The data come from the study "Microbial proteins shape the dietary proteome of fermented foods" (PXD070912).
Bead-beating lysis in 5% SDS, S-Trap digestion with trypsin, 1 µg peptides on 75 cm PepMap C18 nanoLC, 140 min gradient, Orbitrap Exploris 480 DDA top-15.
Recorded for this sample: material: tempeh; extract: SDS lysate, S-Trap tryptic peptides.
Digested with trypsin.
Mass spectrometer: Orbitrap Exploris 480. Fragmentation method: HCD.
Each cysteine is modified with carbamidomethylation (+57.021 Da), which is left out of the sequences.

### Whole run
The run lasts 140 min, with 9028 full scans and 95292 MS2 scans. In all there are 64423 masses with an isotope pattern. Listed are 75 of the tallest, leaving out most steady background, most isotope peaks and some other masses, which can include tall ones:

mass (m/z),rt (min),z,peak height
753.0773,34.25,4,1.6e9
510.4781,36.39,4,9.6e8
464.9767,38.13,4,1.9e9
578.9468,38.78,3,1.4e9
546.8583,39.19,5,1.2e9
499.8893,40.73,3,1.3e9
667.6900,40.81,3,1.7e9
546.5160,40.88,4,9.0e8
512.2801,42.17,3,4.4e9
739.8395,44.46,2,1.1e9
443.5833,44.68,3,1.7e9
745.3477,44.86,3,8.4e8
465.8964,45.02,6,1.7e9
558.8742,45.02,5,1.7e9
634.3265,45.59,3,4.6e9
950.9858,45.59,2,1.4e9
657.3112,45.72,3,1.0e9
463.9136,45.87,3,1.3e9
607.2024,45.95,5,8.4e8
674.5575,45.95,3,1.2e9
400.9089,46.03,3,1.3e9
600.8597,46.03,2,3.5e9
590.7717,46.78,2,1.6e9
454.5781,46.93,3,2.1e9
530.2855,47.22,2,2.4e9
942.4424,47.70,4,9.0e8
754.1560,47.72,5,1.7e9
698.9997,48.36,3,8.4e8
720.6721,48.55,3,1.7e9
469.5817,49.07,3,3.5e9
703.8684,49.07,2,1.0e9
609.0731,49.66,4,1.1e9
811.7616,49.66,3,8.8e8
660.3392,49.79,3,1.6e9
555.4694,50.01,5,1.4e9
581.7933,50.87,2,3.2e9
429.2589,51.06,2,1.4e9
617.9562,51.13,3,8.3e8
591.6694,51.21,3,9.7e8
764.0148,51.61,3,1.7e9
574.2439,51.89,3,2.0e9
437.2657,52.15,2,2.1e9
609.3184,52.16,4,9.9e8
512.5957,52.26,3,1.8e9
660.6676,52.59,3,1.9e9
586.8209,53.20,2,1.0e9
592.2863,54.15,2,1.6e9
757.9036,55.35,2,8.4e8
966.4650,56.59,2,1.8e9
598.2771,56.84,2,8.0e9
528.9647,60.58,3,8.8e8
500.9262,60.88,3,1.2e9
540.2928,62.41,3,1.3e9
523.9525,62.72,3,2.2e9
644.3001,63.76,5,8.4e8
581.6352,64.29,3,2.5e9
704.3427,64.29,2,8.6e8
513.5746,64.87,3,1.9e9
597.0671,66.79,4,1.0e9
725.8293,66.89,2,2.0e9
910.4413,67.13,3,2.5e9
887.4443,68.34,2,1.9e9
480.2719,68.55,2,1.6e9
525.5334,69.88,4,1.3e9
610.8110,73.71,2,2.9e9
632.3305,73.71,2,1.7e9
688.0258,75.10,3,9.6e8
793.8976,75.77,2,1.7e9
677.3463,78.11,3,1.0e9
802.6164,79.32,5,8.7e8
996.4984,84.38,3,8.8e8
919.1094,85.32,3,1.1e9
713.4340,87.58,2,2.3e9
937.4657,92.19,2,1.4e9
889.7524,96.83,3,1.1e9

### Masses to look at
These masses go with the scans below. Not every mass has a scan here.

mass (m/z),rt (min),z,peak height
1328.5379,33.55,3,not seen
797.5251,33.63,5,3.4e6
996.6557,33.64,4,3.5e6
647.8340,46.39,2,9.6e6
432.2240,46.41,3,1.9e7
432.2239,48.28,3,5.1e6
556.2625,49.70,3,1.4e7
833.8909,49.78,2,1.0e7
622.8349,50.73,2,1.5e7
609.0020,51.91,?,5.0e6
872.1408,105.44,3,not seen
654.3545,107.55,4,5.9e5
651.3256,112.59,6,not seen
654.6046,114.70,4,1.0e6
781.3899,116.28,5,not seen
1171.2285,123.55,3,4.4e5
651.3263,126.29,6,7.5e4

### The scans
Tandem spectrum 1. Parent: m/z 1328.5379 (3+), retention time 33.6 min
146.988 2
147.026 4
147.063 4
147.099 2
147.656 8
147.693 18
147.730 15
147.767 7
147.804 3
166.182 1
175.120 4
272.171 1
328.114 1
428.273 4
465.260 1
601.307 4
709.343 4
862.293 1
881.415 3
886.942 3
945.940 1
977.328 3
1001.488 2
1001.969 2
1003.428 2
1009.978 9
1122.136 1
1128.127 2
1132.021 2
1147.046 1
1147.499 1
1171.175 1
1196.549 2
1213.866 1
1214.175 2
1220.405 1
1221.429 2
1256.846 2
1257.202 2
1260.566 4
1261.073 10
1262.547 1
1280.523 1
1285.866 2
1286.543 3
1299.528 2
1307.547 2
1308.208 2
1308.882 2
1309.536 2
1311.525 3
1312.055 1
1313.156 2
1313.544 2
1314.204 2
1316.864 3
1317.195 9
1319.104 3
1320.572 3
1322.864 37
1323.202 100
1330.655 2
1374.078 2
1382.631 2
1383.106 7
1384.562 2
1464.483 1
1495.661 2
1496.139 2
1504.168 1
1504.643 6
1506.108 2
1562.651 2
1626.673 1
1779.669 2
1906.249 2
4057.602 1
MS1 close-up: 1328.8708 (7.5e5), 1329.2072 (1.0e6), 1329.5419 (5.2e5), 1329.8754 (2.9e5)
Candidate peptides:
1. ESEEEEEDQDEDEEQDKESQESEGSESQREPRR 0.90
Peak assignments:
| m/z | ion |
|---|---|
| 1323.202 | parent-NH3(3+) iso1 |
| 1322.864 | parent-NH3(3+) |
| 1261.073 | y21(2+) iso1 |
| 1009.978 | y17(2+) |
| 1260.566 | y21(2+) |
| 428.273 | y3 |
| 601.307 | y10(2+) |
| 175.120 | y1 |
| 709.343 | y12(2+) |
| 977.328 | b8 |
| 881.415 | y15(2+) |
| 1374.078 | y23-NH3(2+) |
| 1330.655 | y11 |
| 1220.405 | b10 |
| 1464.483 | b12 |
| 862.293 | b7 |
| 1504.168 | y25(2+) |
| 945.940 | y16(2+) |
| 328.114 | b3-H2O |

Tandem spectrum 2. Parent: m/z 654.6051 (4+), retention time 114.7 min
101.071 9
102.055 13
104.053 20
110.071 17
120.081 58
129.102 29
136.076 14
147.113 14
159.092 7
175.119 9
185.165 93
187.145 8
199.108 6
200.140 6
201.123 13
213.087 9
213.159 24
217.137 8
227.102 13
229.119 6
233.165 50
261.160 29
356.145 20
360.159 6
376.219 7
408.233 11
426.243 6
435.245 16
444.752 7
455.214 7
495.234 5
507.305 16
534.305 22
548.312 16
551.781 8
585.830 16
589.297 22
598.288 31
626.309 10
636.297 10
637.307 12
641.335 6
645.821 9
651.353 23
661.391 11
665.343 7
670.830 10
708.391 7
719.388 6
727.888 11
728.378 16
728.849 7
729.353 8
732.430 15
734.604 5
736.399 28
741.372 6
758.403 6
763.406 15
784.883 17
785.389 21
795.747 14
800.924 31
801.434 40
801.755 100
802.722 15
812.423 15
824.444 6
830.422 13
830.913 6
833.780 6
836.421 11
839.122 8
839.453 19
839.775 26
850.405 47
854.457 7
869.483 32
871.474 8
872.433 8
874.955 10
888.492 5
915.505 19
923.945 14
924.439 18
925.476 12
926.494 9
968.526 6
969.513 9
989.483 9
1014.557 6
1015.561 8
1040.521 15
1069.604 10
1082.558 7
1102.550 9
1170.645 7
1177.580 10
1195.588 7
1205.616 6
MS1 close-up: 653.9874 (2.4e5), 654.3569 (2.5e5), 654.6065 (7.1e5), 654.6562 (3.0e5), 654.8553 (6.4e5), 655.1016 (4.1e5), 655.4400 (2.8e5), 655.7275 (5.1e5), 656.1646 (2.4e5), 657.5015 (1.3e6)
Candidate peptides:
1. VINDRFGIVEGLMTTVHAITATQK at M+1 0.45
2. VINDR[Deamidated]FGIVEGLMTTVHAITATQK 0.15
3. VIN[Deamidated]DRFGIVEGLMTTVHAITATQK 0.10
Peak assignments under the best match:
| m/z | ion |
|---|---|
| 185.165 | a2 |
| 120.081 | Imm-F |
| 801.434 | y22(3+) |
| 869.483 | y8 |
| 800.924 | y15(2+) |
| 129.102 | y1-H2O |
| 736.399 | y14(2+) |
| 213.159 | b2 |
| 651.353 | y12(2+) |
| 785.389 | b7-NH3 |
| 104.053 | Imm-M |
| 839.453 | y23(3+) iso1 |
| 915.505 | b8 |
| 110.071 | Imm-H |
| 585.830 | y11(2+) |
| 548.312 | y5 |
| 435.245 | y8(2+) |
| 728.378 | b6-NH3 |
| 732.430 | y7 |
| 763.406 | y21(3+) |
| 147.113 | y1 |
| 102.055 | Imm-E |
| 661.391 | y6 |
| 727.888 | y14-NH3(2+) |
| 1069.604 | y10 |
| 101.071 | Imm-Q |
| 926.494 | y18-H2O(2+) |
| 1015.561 | b9 iso1 |
| 839.122 | y23(3+) |
| 376.219 | y3 |
| 1170.645 | y11 |
| 426.243 | y8-H2O(2+) |
| 968.526 | b18-H2O(2+) |
| 1014.557 | b9 |

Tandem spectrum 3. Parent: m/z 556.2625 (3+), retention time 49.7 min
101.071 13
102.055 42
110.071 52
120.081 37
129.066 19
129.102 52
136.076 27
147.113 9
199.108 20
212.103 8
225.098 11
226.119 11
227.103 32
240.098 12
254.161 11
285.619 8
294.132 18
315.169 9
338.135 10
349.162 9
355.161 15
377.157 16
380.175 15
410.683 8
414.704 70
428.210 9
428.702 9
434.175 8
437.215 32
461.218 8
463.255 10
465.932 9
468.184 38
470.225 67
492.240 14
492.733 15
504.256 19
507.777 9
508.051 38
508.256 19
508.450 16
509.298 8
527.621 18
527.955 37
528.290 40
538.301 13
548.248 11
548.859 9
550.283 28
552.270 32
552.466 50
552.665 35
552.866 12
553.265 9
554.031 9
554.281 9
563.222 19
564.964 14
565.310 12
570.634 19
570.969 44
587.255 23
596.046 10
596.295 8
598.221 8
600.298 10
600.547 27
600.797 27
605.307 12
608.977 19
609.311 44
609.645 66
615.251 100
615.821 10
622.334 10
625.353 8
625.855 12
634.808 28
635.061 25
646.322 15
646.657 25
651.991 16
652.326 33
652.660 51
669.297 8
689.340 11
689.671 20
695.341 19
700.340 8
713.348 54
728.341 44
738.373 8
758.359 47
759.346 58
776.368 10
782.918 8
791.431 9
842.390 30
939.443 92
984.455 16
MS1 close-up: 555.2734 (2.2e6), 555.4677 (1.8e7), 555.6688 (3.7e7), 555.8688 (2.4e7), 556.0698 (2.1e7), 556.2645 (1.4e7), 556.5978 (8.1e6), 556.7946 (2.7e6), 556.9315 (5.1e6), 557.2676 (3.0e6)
Candidate peptides:
1. SHDQFLPEYSSQTK 0.99
Peak assignments:
| m/z | ion |
|---|---|
| 615.251 | b5 |
| 939.443 | y8 |
| 470.225 | y8(2+) |
| 713.348 | y6 |
| 129.102 | y1-H2O |
| 110.071 | Imm-H |
| 728.341 | b6 |
| 102.055 | Imm-E |
| 468.184 | b4 |
| 120.081 | Imm-F |
| 842.390 | y7 |
| 550.283 | y5 |
| 136.076 | Imm-Y |
| 587.255 | a5 |
| 695.341 | y6-H2O |
| 101.071 | Imm-Q |
| 225.098 | b2 |
| 600.298 | y10(2+) |
| 338.135 | internal YSS |
| 463.255 | y4 |
| 147.113 | y1 |
| 700.340 | a6 |
| 598.221 | b5-NH3 |
| 461.218 | y8-H2O(2+) |

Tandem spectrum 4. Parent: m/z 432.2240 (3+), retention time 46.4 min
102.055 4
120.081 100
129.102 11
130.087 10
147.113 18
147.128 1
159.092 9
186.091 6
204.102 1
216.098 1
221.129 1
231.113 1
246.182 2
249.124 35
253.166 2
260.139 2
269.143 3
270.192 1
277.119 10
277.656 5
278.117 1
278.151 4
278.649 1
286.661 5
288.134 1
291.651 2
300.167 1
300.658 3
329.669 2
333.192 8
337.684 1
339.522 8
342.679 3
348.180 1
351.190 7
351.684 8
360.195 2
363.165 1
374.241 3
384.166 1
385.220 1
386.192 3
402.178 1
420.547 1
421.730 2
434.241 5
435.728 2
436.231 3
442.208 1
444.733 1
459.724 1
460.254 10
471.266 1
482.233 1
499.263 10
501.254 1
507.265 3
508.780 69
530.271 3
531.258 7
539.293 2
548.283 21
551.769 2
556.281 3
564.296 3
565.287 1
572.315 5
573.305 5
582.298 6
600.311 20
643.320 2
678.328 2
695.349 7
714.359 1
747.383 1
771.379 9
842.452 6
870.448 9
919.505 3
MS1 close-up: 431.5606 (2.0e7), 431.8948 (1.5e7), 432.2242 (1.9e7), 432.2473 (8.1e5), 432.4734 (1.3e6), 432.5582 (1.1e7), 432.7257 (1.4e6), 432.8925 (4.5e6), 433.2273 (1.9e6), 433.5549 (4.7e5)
Candidate peptides:
1. LRDNTFNTWK 0.99
Peak assignments:
| m/z | ion |
|---|---|
| 120.081 | Imm-F |
| 249.124 | internal TF |
| 548.283 | y4 |
| 600.311 | b5 |
| 147.113 | y1 |
| 129.102 | y1-H2O |
| 130.087 | y1-NH3 |
| 499.263 | b4 |
| 159.092 | Imm-W |
| 333.192 | y2 |
| 531.258 | y4-NH3 |
| 695.349 | y5 |
| 582.298 | b5-H2O |
| 434.241 | y3 |
| 572.315 | a5 |
| 530.271 | y4-H2O |
| 300.658 | b5(2+) |
| 291.651 | b5-H2O(2+) |
| 253.166 | b2-NH3 |
| 260.139 | internal TW-CO |
| 678.328 | y5-NH3 |
| 216.098 | internal NT |
| 288.134 | internal TW |
| 221.129 | internal TF-CO |
| 747.383 | b6 |
| 385.220 | b3 |
| 348.180 | y5(2+) |
| 384.166 | internal NTW-H2O |
| 471.266 | a4 |
| 270.192 | b2 |
| 402.178 | internal NTW |
| 231.113 | internal TF-H2O |
| 482.233 | b4-NH3 |
| 363.165 | internal NTF |

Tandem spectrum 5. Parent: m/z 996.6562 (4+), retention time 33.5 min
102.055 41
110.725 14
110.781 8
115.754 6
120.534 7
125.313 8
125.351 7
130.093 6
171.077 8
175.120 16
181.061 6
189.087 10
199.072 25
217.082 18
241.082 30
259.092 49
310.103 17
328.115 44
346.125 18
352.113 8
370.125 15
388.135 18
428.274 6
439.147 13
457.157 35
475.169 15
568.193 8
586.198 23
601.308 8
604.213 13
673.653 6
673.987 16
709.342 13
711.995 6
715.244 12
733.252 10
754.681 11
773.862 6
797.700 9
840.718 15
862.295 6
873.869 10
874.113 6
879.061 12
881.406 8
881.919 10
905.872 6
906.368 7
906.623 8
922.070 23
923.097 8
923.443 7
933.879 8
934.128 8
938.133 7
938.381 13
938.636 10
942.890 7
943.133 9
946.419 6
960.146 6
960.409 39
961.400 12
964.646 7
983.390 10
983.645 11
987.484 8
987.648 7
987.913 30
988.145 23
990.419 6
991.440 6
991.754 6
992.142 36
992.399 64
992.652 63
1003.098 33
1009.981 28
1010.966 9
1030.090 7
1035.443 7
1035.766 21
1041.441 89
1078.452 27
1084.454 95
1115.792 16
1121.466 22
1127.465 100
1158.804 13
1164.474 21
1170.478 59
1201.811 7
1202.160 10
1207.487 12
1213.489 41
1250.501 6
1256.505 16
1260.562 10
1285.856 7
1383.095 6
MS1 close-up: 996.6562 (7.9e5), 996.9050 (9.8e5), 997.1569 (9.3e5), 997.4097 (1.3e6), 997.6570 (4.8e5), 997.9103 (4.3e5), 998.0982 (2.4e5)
The same neutral mass as scan 1, in a different charge state and at about the same time. Shared peaks include that scan's b7, y1, y3, y10(2+), y12(2+), y15(2+), y17(2+) and y21(2+).
Candidate peptides:
1. ESEEEEEDQDEDEEQDKESQESEGSESQREPRR 0.99
Peak assignments:
| m/z | ion |
|---|---|
| 1127.465 | y28(3+) |
| 1084.454 | y27(3+) |
| 1041.441 | y26(3+) |
| 992.399 | parent-NH3(4+) |
| 992.652 | parent-NH3(4+) iso1 |
| 1170.478 | y29(3+) |
| 259.092 | internal EE |
| 328.115 | b3-H2O |
| 102.055 | a1 |
| 1213.489 | y30(3+) |
| 960.409 | y24(3+) |
| 992.142 | parent-H2O(4+) |
| 457.157 | b4-H2O |
| 1003.098 | y25(3+) |
| 241.082 | internal EE-H2O |
| 1009.981 | y17(2+) |
| 199.072 | b2-H2O |
| 586.198 | b5-H2O |
| 922.070 | y23(3+) |
| 388.135 | internal EEE |
| 346.125 | b3 |
| 217.082 | b2 |
| 175.120 | y1 |
| 1256.505 | y31(3+) |
| 370.125 | internal EEE-H2O |
| 840.718 | y21(3+) |
| 475.169 | b4 |
| 709.342 | y12(2+) |
| 604.213 | b5 |
| 879.061 | y22(3+) |
| 715.244 | b6-H2O |
| 754.681 | y19(3+) |
| 189.087 | a2 |
| 733.252 | b6 |
| 1260.562 | y21(2+) |
| 797.700 | y20(3+) |
| 601.308 | y10(2+) |
| 881.406 | y15(2+) |
| 711.995 | y18(3+) |
| 673.653 | y17(3+) |
| 428.274 | y3 |
| 773.862 | y13(2+) |
| 862.295 | b7 |

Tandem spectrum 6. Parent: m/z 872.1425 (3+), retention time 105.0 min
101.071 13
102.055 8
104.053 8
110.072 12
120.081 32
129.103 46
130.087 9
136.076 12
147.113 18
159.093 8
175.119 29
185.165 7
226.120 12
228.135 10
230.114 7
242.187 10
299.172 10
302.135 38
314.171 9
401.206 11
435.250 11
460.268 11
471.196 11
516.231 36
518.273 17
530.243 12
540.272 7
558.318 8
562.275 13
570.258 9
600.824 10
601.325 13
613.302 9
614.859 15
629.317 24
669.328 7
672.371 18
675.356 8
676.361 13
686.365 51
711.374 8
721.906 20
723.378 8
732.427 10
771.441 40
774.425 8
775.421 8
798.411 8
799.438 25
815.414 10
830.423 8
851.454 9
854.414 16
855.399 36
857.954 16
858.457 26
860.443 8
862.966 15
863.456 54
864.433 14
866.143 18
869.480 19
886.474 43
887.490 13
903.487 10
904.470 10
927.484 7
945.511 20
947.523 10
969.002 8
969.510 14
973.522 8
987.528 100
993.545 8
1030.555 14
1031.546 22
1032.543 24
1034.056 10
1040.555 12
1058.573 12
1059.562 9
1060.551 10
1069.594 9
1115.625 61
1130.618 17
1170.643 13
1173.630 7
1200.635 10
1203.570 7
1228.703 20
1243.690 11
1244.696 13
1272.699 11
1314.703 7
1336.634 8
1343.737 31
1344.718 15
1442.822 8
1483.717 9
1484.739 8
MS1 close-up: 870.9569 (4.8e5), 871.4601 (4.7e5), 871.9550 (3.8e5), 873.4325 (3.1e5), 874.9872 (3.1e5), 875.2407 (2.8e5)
Candidate peptides:
1. VINDRFGIVEGLMTTVHAITATQK 0.90
Peak assignments:
| m/z | ion |
|---|---|
| 129.103 | y1-H2O |
| 120.081 | Imm-F |
| 869.480 | y8 |
| 147.113 | y1 |
| 866.143 | parent-H2O(3+) |
| 969.510 | b18-NH3(2+) iso1 |
| 1170.643 | y11 |
| 601.325 | b11(2+) iso1 |
| 101.071 | Imm-Q |
| 110.072 | Imm-H |
| 435.250 | y8(2+) |
| 1200.635 | b11 |
| 600.824 | b11(2+) |
| 732.427 | y7 |
| 1034.056 | b19(2+) |
| 815.414 | b15-NH3(2+) |
| 1069.594 | y10 |
| 130.087 | y1-NH3 |
| 102.055 | Imm-E |
| 969.002 | b18-NH3(2+) |
| 104.053 | Imm-M |
| 185.165 | a2 |

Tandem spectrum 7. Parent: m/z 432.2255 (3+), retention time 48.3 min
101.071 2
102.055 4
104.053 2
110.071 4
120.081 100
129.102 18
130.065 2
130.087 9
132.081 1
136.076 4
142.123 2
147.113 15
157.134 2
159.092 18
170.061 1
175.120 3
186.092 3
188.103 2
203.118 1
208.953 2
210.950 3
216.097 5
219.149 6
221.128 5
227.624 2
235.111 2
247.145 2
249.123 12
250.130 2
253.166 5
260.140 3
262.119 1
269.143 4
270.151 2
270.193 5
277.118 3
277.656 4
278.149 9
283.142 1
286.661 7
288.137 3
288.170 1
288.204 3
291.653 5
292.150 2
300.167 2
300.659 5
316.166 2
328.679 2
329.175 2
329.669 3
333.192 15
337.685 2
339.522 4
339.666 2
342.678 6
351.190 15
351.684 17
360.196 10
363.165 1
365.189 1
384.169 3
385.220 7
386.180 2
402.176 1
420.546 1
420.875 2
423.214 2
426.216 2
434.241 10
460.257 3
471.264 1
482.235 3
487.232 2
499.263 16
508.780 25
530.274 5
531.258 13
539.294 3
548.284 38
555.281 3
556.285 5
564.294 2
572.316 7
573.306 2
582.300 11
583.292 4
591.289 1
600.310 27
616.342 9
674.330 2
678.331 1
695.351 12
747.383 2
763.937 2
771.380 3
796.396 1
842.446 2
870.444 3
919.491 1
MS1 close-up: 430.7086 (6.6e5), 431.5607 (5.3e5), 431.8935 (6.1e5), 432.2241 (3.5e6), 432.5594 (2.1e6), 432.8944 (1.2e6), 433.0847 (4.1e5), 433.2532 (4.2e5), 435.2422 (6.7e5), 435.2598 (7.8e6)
Same precursor as scan 4, but 2 min later. Shared peaks include scan 4's b5, b5(2+), b6, y1, y2, y3, y4 and y5.
Candidate peptides:
1. LRDNTFNTWK 0.99
Peak assignments:
| m/z | ion |
|---|---|
| 120.081 | Imm-F |
| 548.284 | y4 |
| 600.310 | b5 |
| 159.092 | Imm-W |
| 129.102 | y1-H2O |
| 499.263 | b4 |
| 333.192 | y2 |
| 147.113 | y1 |
| 531.258 | y4-NH3 |
| 249.123 | internal TF |
| 695.351 | y5 |
| 582.300 | b5-H2O |
| 434.241 | y3 |
| 130.087 | y1-NH3 |
| 385.220 | b3 |
| 572.316 | a5 |
| 253.166 | b2-NH3 |
| 530.274 | y4-H2O |
| 221.128 | internal TF-CO |
| 291.653 | b5-H2O(2+) |
| 300.659 | b5(2+) |
| 270.193 | b2 |
| 216.097 | internal NT |
| 482.235 | b4-NH3 |
| 384.169 | internal NTW-H2O |
| 426.216 | parent-H2O(3+) |
| 747.383 | b6 |
| 316.166 | y2-NH3 |
| 188.103 | internal NT-CO |
| 339.666 | y5-NH3(2+) |
| 386.180 | internal RDN |
| 591.289 | y9(2+) |
| 796.396 | y6 |
| 402.176 | internal NTW |
| 471.264 | a4 |
| 262.119 | internal FN |
| 678.331 | y5-NH3 |
| 363.165 | internal NTF |
| 365.189 | b6-H2O(2+) |

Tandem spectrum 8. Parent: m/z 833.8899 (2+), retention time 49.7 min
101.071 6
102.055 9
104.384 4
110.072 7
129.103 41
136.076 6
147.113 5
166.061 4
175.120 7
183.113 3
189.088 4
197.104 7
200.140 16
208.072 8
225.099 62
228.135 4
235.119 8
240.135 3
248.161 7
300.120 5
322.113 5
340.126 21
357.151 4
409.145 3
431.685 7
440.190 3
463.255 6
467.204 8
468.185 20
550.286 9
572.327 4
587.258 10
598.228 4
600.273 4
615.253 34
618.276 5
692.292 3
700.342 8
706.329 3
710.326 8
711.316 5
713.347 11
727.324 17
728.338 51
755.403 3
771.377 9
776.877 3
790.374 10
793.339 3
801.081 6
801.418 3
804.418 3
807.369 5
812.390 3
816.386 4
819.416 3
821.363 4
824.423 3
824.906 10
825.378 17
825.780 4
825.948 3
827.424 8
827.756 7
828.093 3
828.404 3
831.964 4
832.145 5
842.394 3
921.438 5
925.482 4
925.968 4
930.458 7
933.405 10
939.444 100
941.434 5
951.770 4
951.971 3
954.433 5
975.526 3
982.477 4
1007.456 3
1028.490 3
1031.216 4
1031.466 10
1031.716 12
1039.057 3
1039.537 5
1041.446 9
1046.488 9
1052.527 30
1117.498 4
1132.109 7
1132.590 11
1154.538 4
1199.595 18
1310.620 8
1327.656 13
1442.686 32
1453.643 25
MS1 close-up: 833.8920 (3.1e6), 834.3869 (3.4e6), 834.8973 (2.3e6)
Same neutral mass as scan 3, in a different charge state and at about the same time. Shared peaks include that scan's b5, b6, y1, y4, y5, y6, y7 and y8.
Candidate peptides:
1. SHDQFLPEYSSQTK 0.99
Peak assignments:
| m/z | ion |
|---|---|
| 939.444 | y8 |
| 225.099 | b2 |
| 728.338 | b6 |
| 129.103 | y1-H2O |
| 615.253 | b5 |
| 1442.686 | y12 |
| 1052.527 | y9 |
| 340.126 | b3 |
| 468.185 | b4 |
| 1199.595 | y10 |
| 1327.656 | y11 |
| 713.347 | y6 |
| 587.258 | a5 |
| 790.374 | y13(2+) |
| 550.286 | y5 |
| 102.055 | Imm-E |
| 700.342 | a6 |
| 1310.620 | y11-NH3 |
| 197.104 | a2 |
| 110.072 | Imm-H |
| 248.161 | y2 |
| 101.071 | Imm-Q |
| 136.076 | Imm-Y |
| 463.255 | y4 |
| 711.316 | b6-NH3 |
| 921.438 | y8-H2O |
| 322.113 | b3-H2O |
| 147.113 | y1 |
| 954.433 | b8 |
| 1117.498 | b9 |
| 598.228 | b5-NH3 |
| 842.394 | y7 |
| 440.190 | a4 |
| 692.292 | internal PEYSSQ |

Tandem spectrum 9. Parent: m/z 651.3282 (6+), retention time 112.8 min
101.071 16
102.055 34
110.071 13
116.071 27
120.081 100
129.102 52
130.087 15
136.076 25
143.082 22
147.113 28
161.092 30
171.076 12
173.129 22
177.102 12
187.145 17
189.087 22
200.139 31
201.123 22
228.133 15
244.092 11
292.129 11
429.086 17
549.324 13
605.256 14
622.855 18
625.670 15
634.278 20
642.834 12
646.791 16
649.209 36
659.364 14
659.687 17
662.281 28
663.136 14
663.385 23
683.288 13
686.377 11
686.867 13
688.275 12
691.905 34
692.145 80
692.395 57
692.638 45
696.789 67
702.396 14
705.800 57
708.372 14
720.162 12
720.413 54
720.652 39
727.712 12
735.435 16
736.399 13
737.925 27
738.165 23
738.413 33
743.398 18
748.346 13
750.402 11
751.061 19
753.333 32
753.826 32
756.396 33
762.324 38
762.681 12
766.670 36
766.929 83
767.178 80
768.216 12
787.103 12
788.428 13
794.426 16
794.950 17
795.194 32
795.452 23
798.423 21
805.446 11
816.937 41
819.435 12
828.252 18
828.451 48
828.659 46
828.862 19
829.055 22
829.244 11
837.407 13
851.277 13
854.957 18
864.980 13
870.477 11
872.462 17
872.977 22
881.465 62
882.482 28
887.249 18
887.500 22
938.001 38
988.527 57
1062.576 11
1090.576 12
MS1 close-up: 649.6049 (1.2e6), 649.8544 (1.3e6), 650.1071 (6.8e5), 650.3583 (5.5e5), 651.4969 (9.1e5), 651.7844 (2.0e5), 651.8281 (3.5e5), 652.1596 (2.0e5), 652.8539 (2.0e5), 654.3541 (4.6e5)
Candidate peptides:
1. GKHQQEEENEGGSILSGFTLEFLEHAFSVDKQIAK 0.90
Peak assignments:
| m/z | ion |
|---|---|
| 120.081 | Imm-F |
| 696.789 | b13-H2O(2+) |
| 881.465 | y15(2+) |
| 988.527 | y17(2+) |
| 705.800 | b13(2+) |
| 129.102 | y1-H2O |
| 816.937 | y14(2+) |
| 938.001 | y16(2+) |
| 102.055 | Imm-E |
| 756.396 | y20(3+) |
| 753.826 | b14-NH3(2+) |
| 753.333 | b14-H2O(2+) |
| 200.139 | y2-H2O |
| 662.281 | b12(2+) |
| 147.113 | y1 |
| 201.123 | y2-NH3 |
| 743.398 | y13(2+) |
| 872.462 | y15-H2O(2+) |
| 101.071 | Imm-Q |
| 130.087 | y1-NH3 |
| 625.670 | y16(3+) |
| 708.372 | y18(3+) |
| 659.364 | y17(3+) |
| 605.256 | b10(2+) |
| 686.867 | y12(2+) |
| 110.071 | Imm-H |
| 1090.576 | y19(2+) |
| 244.092 | internal EGG |
| 292.129 | internal SGF |

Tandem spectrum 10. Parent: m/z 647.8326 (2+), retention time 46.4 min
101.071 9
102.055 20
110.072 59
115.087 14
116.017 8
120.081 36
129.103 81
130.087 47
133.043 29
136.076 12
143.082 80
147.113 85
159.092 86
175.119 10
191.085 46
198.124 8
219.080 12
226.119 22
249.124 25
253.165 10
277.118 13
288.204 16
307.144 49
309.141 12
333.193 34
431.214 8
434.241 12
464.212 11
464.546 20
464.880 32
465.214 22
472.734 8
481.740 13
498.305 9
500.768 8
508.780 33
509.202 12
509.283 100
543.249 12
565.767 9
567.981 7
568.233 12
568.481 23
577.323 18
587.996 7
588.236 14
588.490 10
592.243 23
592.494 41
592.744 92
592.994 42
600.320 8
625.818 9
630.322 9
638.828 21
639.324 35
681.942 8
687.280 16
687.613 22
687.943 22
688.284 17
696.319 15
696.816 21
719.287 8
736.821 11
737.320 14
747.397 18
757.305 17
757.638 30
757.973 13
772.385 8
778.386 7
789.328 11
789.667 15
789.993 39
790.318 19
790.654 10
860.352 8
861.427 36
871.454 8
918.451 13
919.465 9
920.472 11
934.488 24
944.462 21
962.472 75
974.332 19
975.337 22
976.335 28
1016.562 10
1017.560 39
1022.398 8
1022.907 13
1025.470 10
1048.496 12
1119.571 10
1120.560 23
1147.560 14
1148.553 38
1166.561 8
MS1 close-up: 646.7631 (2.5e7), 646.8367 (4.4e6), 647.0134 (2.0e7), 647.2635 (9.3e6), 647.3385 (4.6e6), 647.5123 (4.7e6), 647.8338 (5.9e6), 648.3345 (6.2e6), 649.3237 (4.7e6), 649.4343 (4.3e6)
The same neutral mass as scan 4, in a different charge state and at about the same time. Recurring here: scan 4's y1, y2 and y3.
Candidate peptides:
1. LRDNTFNTWK 0.98
Peak assignments:
| m/z | ion |
|---|---|
| 159.092 | Imm-W |
| 147.113 | y1 |
| 129.103 | y1-H2O |
| 962.472 | b8 |
| 130.087 | y1-NH3 |
| 1148.553 | b9 |
| 861.427 | b7 |
| 120.081 | Imm-F |
| 639.324 | parent-NH3(2+) |
| 333.193 | y2 |
| 1120.560 | a9 |
| 638.828 | parent-H2O(2+) |
| 944.462 | b8-H2O |
| 481.740 | b8(2+) |
| 434.241 | y3 |
| 464.212 | internal TFNT |
| 1025.470 | y8 |
| 253.165 | b2-NH3 |
| 472.734 | b8-H2O(2+) |
| 431.214 | b7(2+) |
| 778.386 | y6-H2O |

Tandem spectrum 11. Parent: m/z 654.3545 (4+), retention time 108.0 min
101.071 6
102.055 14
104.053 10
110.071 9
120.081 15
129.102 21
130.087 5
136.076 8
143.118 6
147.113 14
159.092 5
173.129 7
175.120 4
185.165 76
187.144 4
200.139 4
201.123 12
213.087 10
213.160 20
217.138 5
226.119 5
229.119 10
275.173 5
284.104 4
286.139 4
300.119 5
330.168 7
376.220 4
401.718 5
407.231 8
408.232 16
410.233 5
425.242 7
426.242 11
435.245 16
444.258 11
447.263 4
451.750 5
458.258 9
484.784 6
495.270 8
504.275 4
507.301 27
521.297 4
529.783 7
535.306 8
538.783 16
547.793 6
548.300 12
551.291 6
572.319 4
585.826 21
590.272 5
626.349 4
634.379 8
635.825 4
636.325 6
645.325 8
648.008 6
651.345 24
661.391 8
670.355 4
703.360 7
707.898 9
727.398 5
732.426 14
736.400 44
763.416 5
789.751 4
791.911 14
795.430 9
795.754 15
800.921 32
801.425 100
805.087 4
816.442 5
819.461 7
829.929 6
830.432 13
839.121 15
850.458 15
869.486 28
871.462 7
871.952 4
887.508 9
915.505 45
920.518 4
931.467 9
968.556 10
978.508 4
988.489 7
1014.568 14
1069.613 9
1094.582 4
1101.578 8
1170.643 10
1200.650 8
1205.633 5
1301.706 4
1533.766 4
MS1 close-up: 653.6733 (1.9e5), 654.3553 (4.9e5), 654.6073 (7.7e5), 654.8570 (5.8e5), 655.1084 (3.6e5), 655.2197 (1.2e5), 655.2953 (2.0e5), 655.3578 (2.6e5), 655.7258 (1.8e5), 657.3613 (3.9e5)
The same neutral mass as scan 6, in a different charge state, but 3 min later. Shared peaks include scan 6's b11, y1, y7, y8, y8(2+), y10 and y11.
Candidate peptides:
1. VINDRFGIVEGLMTTVHAITATQK 0.99
Peak assignments:
| m/z | ion |
|---|---|
| 801.425 | y22(3+) |
| 185.165 | a2 |
| 915.505 | b8 |
| 736.400 | y14(2+) |
| 800.921 | y15(2+) |
| 869.486 | y8 |
| 651.345 | y12(2+) |
| 585.826 | y11(2+) |
| 129.102 | y1-H2O |
| 213.160 | b2 |
| 435.245 | y8(2+) |
| 120.081 | Imm-F |
| 839.121 | y23(3+) |
| 850.458 | y16(2+) |
| 102.055 | Imm-E |
| 732.426 | y7 |
| 147.113 | y1 |
| 791.911 | y15-H2O(2+) |
| 1014.568 | b9 |
| 548.300 | y5 |
| 201.123 | internal TV |
| 426.242 | y8-H2O(2+) |
| 104.053 | Imm-M |
| 229.119 | internal VE |
| 1170.643 | y11 |
| 968.556 | y9 |
| 110.071 | Imm-H |
| 707.898 | y13(2+) |
| 1069.613 | y10 |
| 458.258 | b8(2+) |
| 887.508 | a8 |
| 661.391 | y6 |
| 1200.650 | b11 |
| 535.306 | y10(2+) |
| 173.129 | internal TV-CO |
| 101.071 | Imm-Q |
| 484.784 | y9(2+) |
| 130.087 | y1-NH3 |
| 275.173 | y2 |
| 727.398 | b6-H2O |
| 763.416 | y21(3+) |
| 401.718 | b7(2+) |
| 1301.706 | y12 |
| 447.263 | y4 |
| 376.220 | y3 |
| 286.139 | internal VEG |
| 572.319 | b10(2+) |

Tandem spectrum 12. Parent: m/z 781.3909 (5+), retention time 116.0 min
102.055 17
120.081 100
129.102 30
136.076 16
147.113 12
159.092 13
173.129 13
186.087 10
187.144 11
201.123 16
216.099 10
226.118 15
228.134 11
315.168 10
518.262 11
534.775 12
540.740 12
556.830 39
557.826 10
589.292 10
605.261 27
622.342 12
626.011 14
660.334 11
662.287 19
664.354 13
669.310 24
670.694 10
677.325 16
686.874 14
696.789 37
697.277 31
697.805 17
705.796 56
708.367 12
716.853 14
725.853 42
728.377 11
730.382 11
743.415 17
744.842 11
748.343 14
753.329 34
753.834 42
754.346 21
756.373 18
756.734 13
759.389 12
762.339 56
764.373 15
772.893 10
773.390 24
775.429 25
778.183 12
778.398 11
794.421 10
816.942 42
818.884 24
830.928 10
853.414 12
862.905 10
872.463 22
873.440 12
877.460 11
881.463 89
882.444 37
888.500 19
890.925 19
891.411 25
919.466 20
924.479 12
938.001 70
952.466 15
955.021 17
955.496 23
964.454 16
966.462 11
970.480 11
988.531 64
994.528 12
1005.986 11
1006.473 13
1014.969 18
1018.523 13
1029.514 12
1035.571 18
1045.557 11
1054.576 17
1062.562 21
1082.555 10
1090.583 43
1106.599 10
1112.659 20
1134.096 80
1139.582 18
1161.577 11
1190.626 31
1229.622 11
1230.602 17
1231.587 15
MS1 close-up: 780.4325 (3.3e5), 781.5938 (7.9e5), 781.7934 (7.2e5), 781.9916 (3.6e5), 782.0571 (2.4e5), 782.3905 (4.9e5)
The same neutral mass as scan 9, at another charge, but 3 min later. The peaks in common include scan 9's y12(2+), y13(2+), y14(2+), y15(2+), y16(2+), y17(2+), y18(3+) and y19(2+).
Candidate peptides:
1. GKHQQEEENEGGSILSGFTLEFLEHAFSVDKQIAK 0.99
Peak assignments:
| m/z | ion |
|---|---|
| 120.081 | Imm-F |
| 881.463 | y15(2+) |
| 1134.096 | y20(2+) |
| 938.001 | y16(2+) |
| 988.531 | y17(2+) |
| 705.796 | b13(2+) |
| 762.339 | b14(2+) |
| 1090.583 | y19(2+) |
| 816.942 | y14(2+) |
| 753.834 | b14-NH3(2+) |
| 696.789 | b13-H2O(2+) |
| 753.329 | b14-H2O(2+) |
| 697.277 | b13-NH3(2+) |
| 1190.626 | y21(2+) |
| 129.102 | y1-H2O |
| 605.261 | b10(2+) |
| 818.884 | b15(2+) |
| 872.463 | y15-H2O(2+) |
| 662.287 | b12(2+) |
| 890.925 | b17(2+) |
| 888.500 | y8 |
| 1035.571 | y9 |
| 1014.969 | b19(2+) |
| 102.055 | Imm-E |
| 743.415 | y13(2+) |
| 201.123 | y2-NH3 |
| 964.454 | b18(2+) |
| 686.874 | y12(2+) |
| 1006.473 | b19-NH3(2+) |
| 540.740 | b9(2+) |
| 708.367 | y18(3+) |
| 147.113 | y1 |
| 622.342 | y11(2+) |
| 1106.599 | y10 |
| 315.168 | internal GGSI |

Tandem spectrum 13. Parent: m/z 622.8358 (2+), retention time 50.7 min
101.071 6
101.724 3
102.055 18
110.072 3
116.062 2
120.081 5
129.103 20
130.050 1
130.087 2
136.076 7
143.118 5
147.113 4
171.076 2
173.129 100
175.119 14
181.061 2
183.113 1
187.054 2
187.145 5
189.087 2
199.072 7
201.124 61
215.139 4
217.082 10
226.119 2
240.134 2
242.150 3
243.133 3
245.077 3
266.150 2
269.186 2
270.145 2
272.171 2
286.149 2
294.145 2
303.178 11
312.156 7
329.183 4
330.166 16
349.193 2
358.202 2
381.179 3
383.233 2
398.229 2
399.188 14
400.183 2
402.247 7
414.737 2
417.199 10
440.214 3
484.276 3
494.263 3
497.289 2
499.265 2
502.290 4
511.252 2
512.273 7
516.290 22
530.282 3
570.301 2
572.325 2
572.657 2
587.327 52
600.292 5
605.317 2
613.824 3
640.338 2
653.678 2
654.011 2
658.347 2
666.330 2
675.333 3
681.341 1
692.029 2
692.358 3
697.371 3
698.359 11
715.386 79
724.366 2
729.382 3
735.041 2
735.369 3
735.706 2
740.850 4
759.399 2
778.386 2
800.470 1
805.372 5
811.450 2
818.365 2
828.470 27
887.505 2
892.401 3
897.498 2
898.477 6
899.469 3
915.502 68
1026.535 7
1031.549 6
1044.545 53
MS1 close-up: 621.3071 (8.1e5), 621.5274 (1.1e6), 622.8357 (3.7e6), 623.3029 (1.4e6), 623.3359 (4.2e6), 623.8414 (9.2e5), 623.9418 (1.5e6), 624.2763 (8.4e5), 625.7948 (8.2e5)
Candidate peptides:
1. SLESLQANVQR 0.99
Peak assignments:
| m/z | ion |
|---|---|
| 173.129 | a2 |
| 715.386 | y6 |
| 915.502 | y8 |
| 201.124 | b2 |
| 1044.545 | y9 |
| 587.327 | y5 |
| 828.470 | y7 |
| 516.290 | y4 |
| 102.055 | Imm-E |
| 330.166 | b3 |
| 175.119 | y1 |
| 399.188 | b4-H2O |
| 303.178 | y2 |
| 698.359 | y6-NH3 |
| 217.082 | internal ES |
| 417.199 | b4 |
| 312.156 | b3-H2O |
| 1026.535 | y9-H2O |
| 512.273 | b5-H2O |
| 402.247 | y3 |
| 199.072 | internal ES-H2O |
| 101.071 | Imm-Q |
| 898.477 | y8-NH3 |
| 502.290 | a5 |
| 215.139 | internal LE-CO |
| 329.183 | internal SLQ |
| 243.133 | internal LE |
| 242.150 | internal LQ |
| 729.382 | b7 |
| 530.282 | b5 |
| 613.824 | parent-H2O(2+) |
| 414.737 | y7(2+) |
| 897.498 | y8-H2O |
| 570.301 | y5-NH3 |
| 189.087 | internal ES-CO |
| 286.149 | y2-NH3 |
| 811.450 | y7-NH3 |
| 499.265 | y4-NH3 |
| 658.347 | b6 |
| 183.113 | b2-H2O |

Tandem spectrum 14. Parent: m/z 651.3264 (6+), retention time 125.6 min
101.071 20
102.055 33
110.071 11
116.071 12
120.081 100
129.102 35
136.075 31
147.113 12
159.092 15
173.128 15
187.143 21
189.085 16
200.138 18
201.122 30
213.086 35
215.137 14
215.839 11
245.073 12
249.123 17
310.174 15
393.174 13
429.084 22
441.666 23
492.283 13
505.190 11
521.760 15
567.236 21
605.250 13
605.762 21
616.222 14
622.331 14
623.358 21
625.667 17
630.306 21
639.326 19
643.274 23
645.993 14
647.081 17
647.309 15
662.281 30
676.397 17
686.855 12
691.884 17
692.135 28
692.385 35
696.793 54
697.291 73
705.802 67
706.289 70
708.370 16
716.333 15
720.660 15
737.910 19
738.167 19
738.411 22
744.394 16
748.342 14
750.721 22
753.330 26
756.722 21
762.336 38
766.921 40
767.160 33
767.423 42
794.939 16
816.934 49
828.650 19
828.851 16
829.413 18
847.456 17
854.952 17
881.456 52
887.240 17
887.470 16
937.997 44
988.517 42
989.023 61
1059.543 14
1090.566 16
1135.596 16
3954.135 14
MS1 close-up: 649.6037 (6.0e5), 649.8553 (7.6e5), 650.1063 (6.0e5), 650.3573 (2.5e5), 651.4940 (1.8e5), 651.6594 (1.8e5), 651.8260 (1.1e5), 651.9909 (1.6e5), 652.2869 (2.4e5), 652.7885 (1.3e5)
The same neutral mass as scan 12, at another charge, but 10 min later. Recurring here: scan 12's y1, y11(2+), y14(2+), y15(2+), y16(2+), y17(2+), y18(3+) and y19(2+).
Candidate peptides:
1. GKHQQEEENEGGSILSGFTLEFLEHAFSVDKQIAK 0.90
Peak assignments:
| m/z | ion |
|---|---|
| 120.081 | Imm-F |
| 697.291 | b13-NH3(2+) |
| 705.802 | b13(2+) |
| 989.023 | y17(2+) iso1 |
| 696.793 | b13-H2O(2+) |
| 881.456 | y15(2+) |
| 816.934 | y14(2+) |
| 937.997 | y16(2+) |
| 988.517 | y17(2+) |
| 762.336 | b14(2+) |
| 129.102 | y1-H2O |
| 102.055 | Imm-E |
| 201.122 | y2-NH3 |
| 662.281 | b12(2+) |
| 753.330 | b14-H2O(2+) |
| 101.071 | Imm-Q |
| 200.138 | y2-H2O |
| 625.667 | y16(3+) |
| 708.370 | y18(3+) |
| 1090.566 | y19(2+) |
| 622.331 | y11(2+) |
| 393.174 | internal SGFT |
| 605.250 | b10(2+) |
| 686.855 | y12(2+) |
| 147.113 | y1 |
| 110.071 | Imm-H |

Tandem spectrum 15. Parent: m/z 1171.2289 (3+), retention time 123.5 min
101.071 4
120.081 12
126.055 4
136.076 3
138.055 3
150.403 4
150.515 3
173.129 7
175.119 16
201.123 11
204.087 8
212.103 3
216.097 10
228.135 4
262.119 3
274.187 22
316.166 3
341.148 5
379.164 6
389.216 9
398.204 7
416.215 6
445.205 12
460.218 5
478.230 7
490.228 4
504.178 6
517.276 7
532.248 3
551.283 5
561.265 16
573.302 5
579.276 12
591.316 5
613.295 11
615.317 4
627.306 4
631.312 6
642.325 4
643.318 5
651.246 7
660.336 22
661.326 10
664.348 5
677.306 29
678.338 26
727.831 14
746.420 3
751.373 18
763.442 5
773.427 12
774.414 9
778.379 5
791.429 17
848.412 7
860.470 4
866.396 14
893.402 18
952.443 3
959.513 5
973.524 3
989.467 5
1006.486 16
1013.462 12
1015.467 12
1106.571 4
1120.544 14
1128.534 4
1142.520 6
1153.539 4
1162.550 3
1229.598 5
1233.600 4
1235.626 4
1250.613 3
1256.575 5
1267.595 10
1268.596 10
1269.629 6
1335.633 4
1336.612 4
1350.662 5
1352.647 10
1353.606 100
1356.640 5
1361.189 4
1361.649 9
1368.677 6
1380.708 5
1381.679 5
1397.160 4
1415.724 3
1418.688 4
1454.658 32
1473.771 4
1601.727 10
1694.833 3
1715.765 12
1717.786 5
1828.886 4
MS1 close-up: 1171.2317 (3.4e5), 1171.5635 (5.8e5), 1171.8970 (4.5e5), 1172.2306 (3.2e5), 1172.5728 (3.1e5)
Candidate peptides:
1. SLSQYVLPAFESVFDLNFTPNEFDSFQDVR 0.99
Peak assignments:
| m/z | ion |
|---|---|
| 1353.606 | y11 |
| 1454.658 | y12 |
| 677.306 | y11(2+) |
| 678.338 | b6 |
| 274.187 | y2 |
| 660.336 | b6-H2O |
| 751.373 | y6 |
| 791.429 | b7 |
| 175.119 | y1 |
| 561.265 | b5-H2O |
| 866.396 | y7 |
| 727.831 | y12(2+) |
| 1013.462 | y8 |
| 579.276 | b5 |
| 1715.765 | y14 |
| 773.427 | b7-H2O |
| 445.205 | internal PAFE |
| 120.081 | Imm-F |
| 201.123 | b2 |
| 1601.727 | y13 |
| 216.097 | internal SQ |
| 661.326 | b6-NH3 |
| 774.414 | b7-NH3 |
| 389.216 | y3 |
| 398.204 | b4-H2O |
| 173.129 | a2 |
| 517.276 | y4 |
| 478.230 | internal SQYV |
| 379.164 | internal SQY |
| 416.215 | b4 |
| 631.312 | internal PAFESV |
| 1142.520 | y9 |
| 1256.575 | y10 |
| 664.348 | y5 |
| 551.283 | a5 |
| 959.513 | b9 |
| 341.148 | internal PNE |
| 460.218 | internal NFTP |
| 490.228 | internal FDLN |
| 228.135 | internal LN |
| 1828.886 | y15 |
| 1235.626 | b11 |
| 1106.571 | b10 |
| 101.071 | Imm-Q |
| 262.119 | internal NF |
| 212.103 | internal PN |
| 316.166 | internal PAF |
| 136.076 | Imm-Y |

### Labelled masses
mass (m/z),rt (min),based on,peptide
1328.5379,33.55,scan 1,ESEEEEEDQDEDEEQDKESQESEGSESQREPRR
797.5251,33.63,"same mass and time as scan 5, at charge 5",ESEEEEEDQDEDEEQDKESQESEGSESQREPRR
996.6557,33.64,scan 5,ESEEEEEDQDEDEEQDKESQESEGSESQREPRR
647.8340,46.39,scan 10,LRDNTFNTWK
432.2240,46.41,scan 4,LRDNTFNTWK
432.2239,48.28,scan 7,LRDNTFNTWK
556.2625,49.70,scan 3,SHDQFLPEYSSQTK
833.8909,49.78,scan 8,SHDQFLPEYSSQTK
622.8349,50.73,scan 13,SLESLQANVQR
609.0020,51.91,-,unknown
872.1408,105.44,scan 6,VINDRFGIVEGLMTTVHAITATQK
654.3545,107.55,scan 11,VINDRFGIVEGLMTTVHAITATQK
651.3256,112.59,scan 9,GKHQQEEENEGGSILSGFTLEFLEHAFSVDKQIAK
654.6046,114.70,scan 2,VINDRFGIVEGLMTTVHAITATQK at M+1 (only a guess)
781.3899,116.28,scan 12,GKHQQEEENEGGSILSGFTLEFLEHAFSVDKQIAK
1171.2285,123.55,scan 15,SLSQYVLPAFESVFDLNFTPNEFDSFQDVR
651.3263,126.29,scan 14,GKHQQEEENEGGSILSGFTLEFLEHAFSVDKQIAK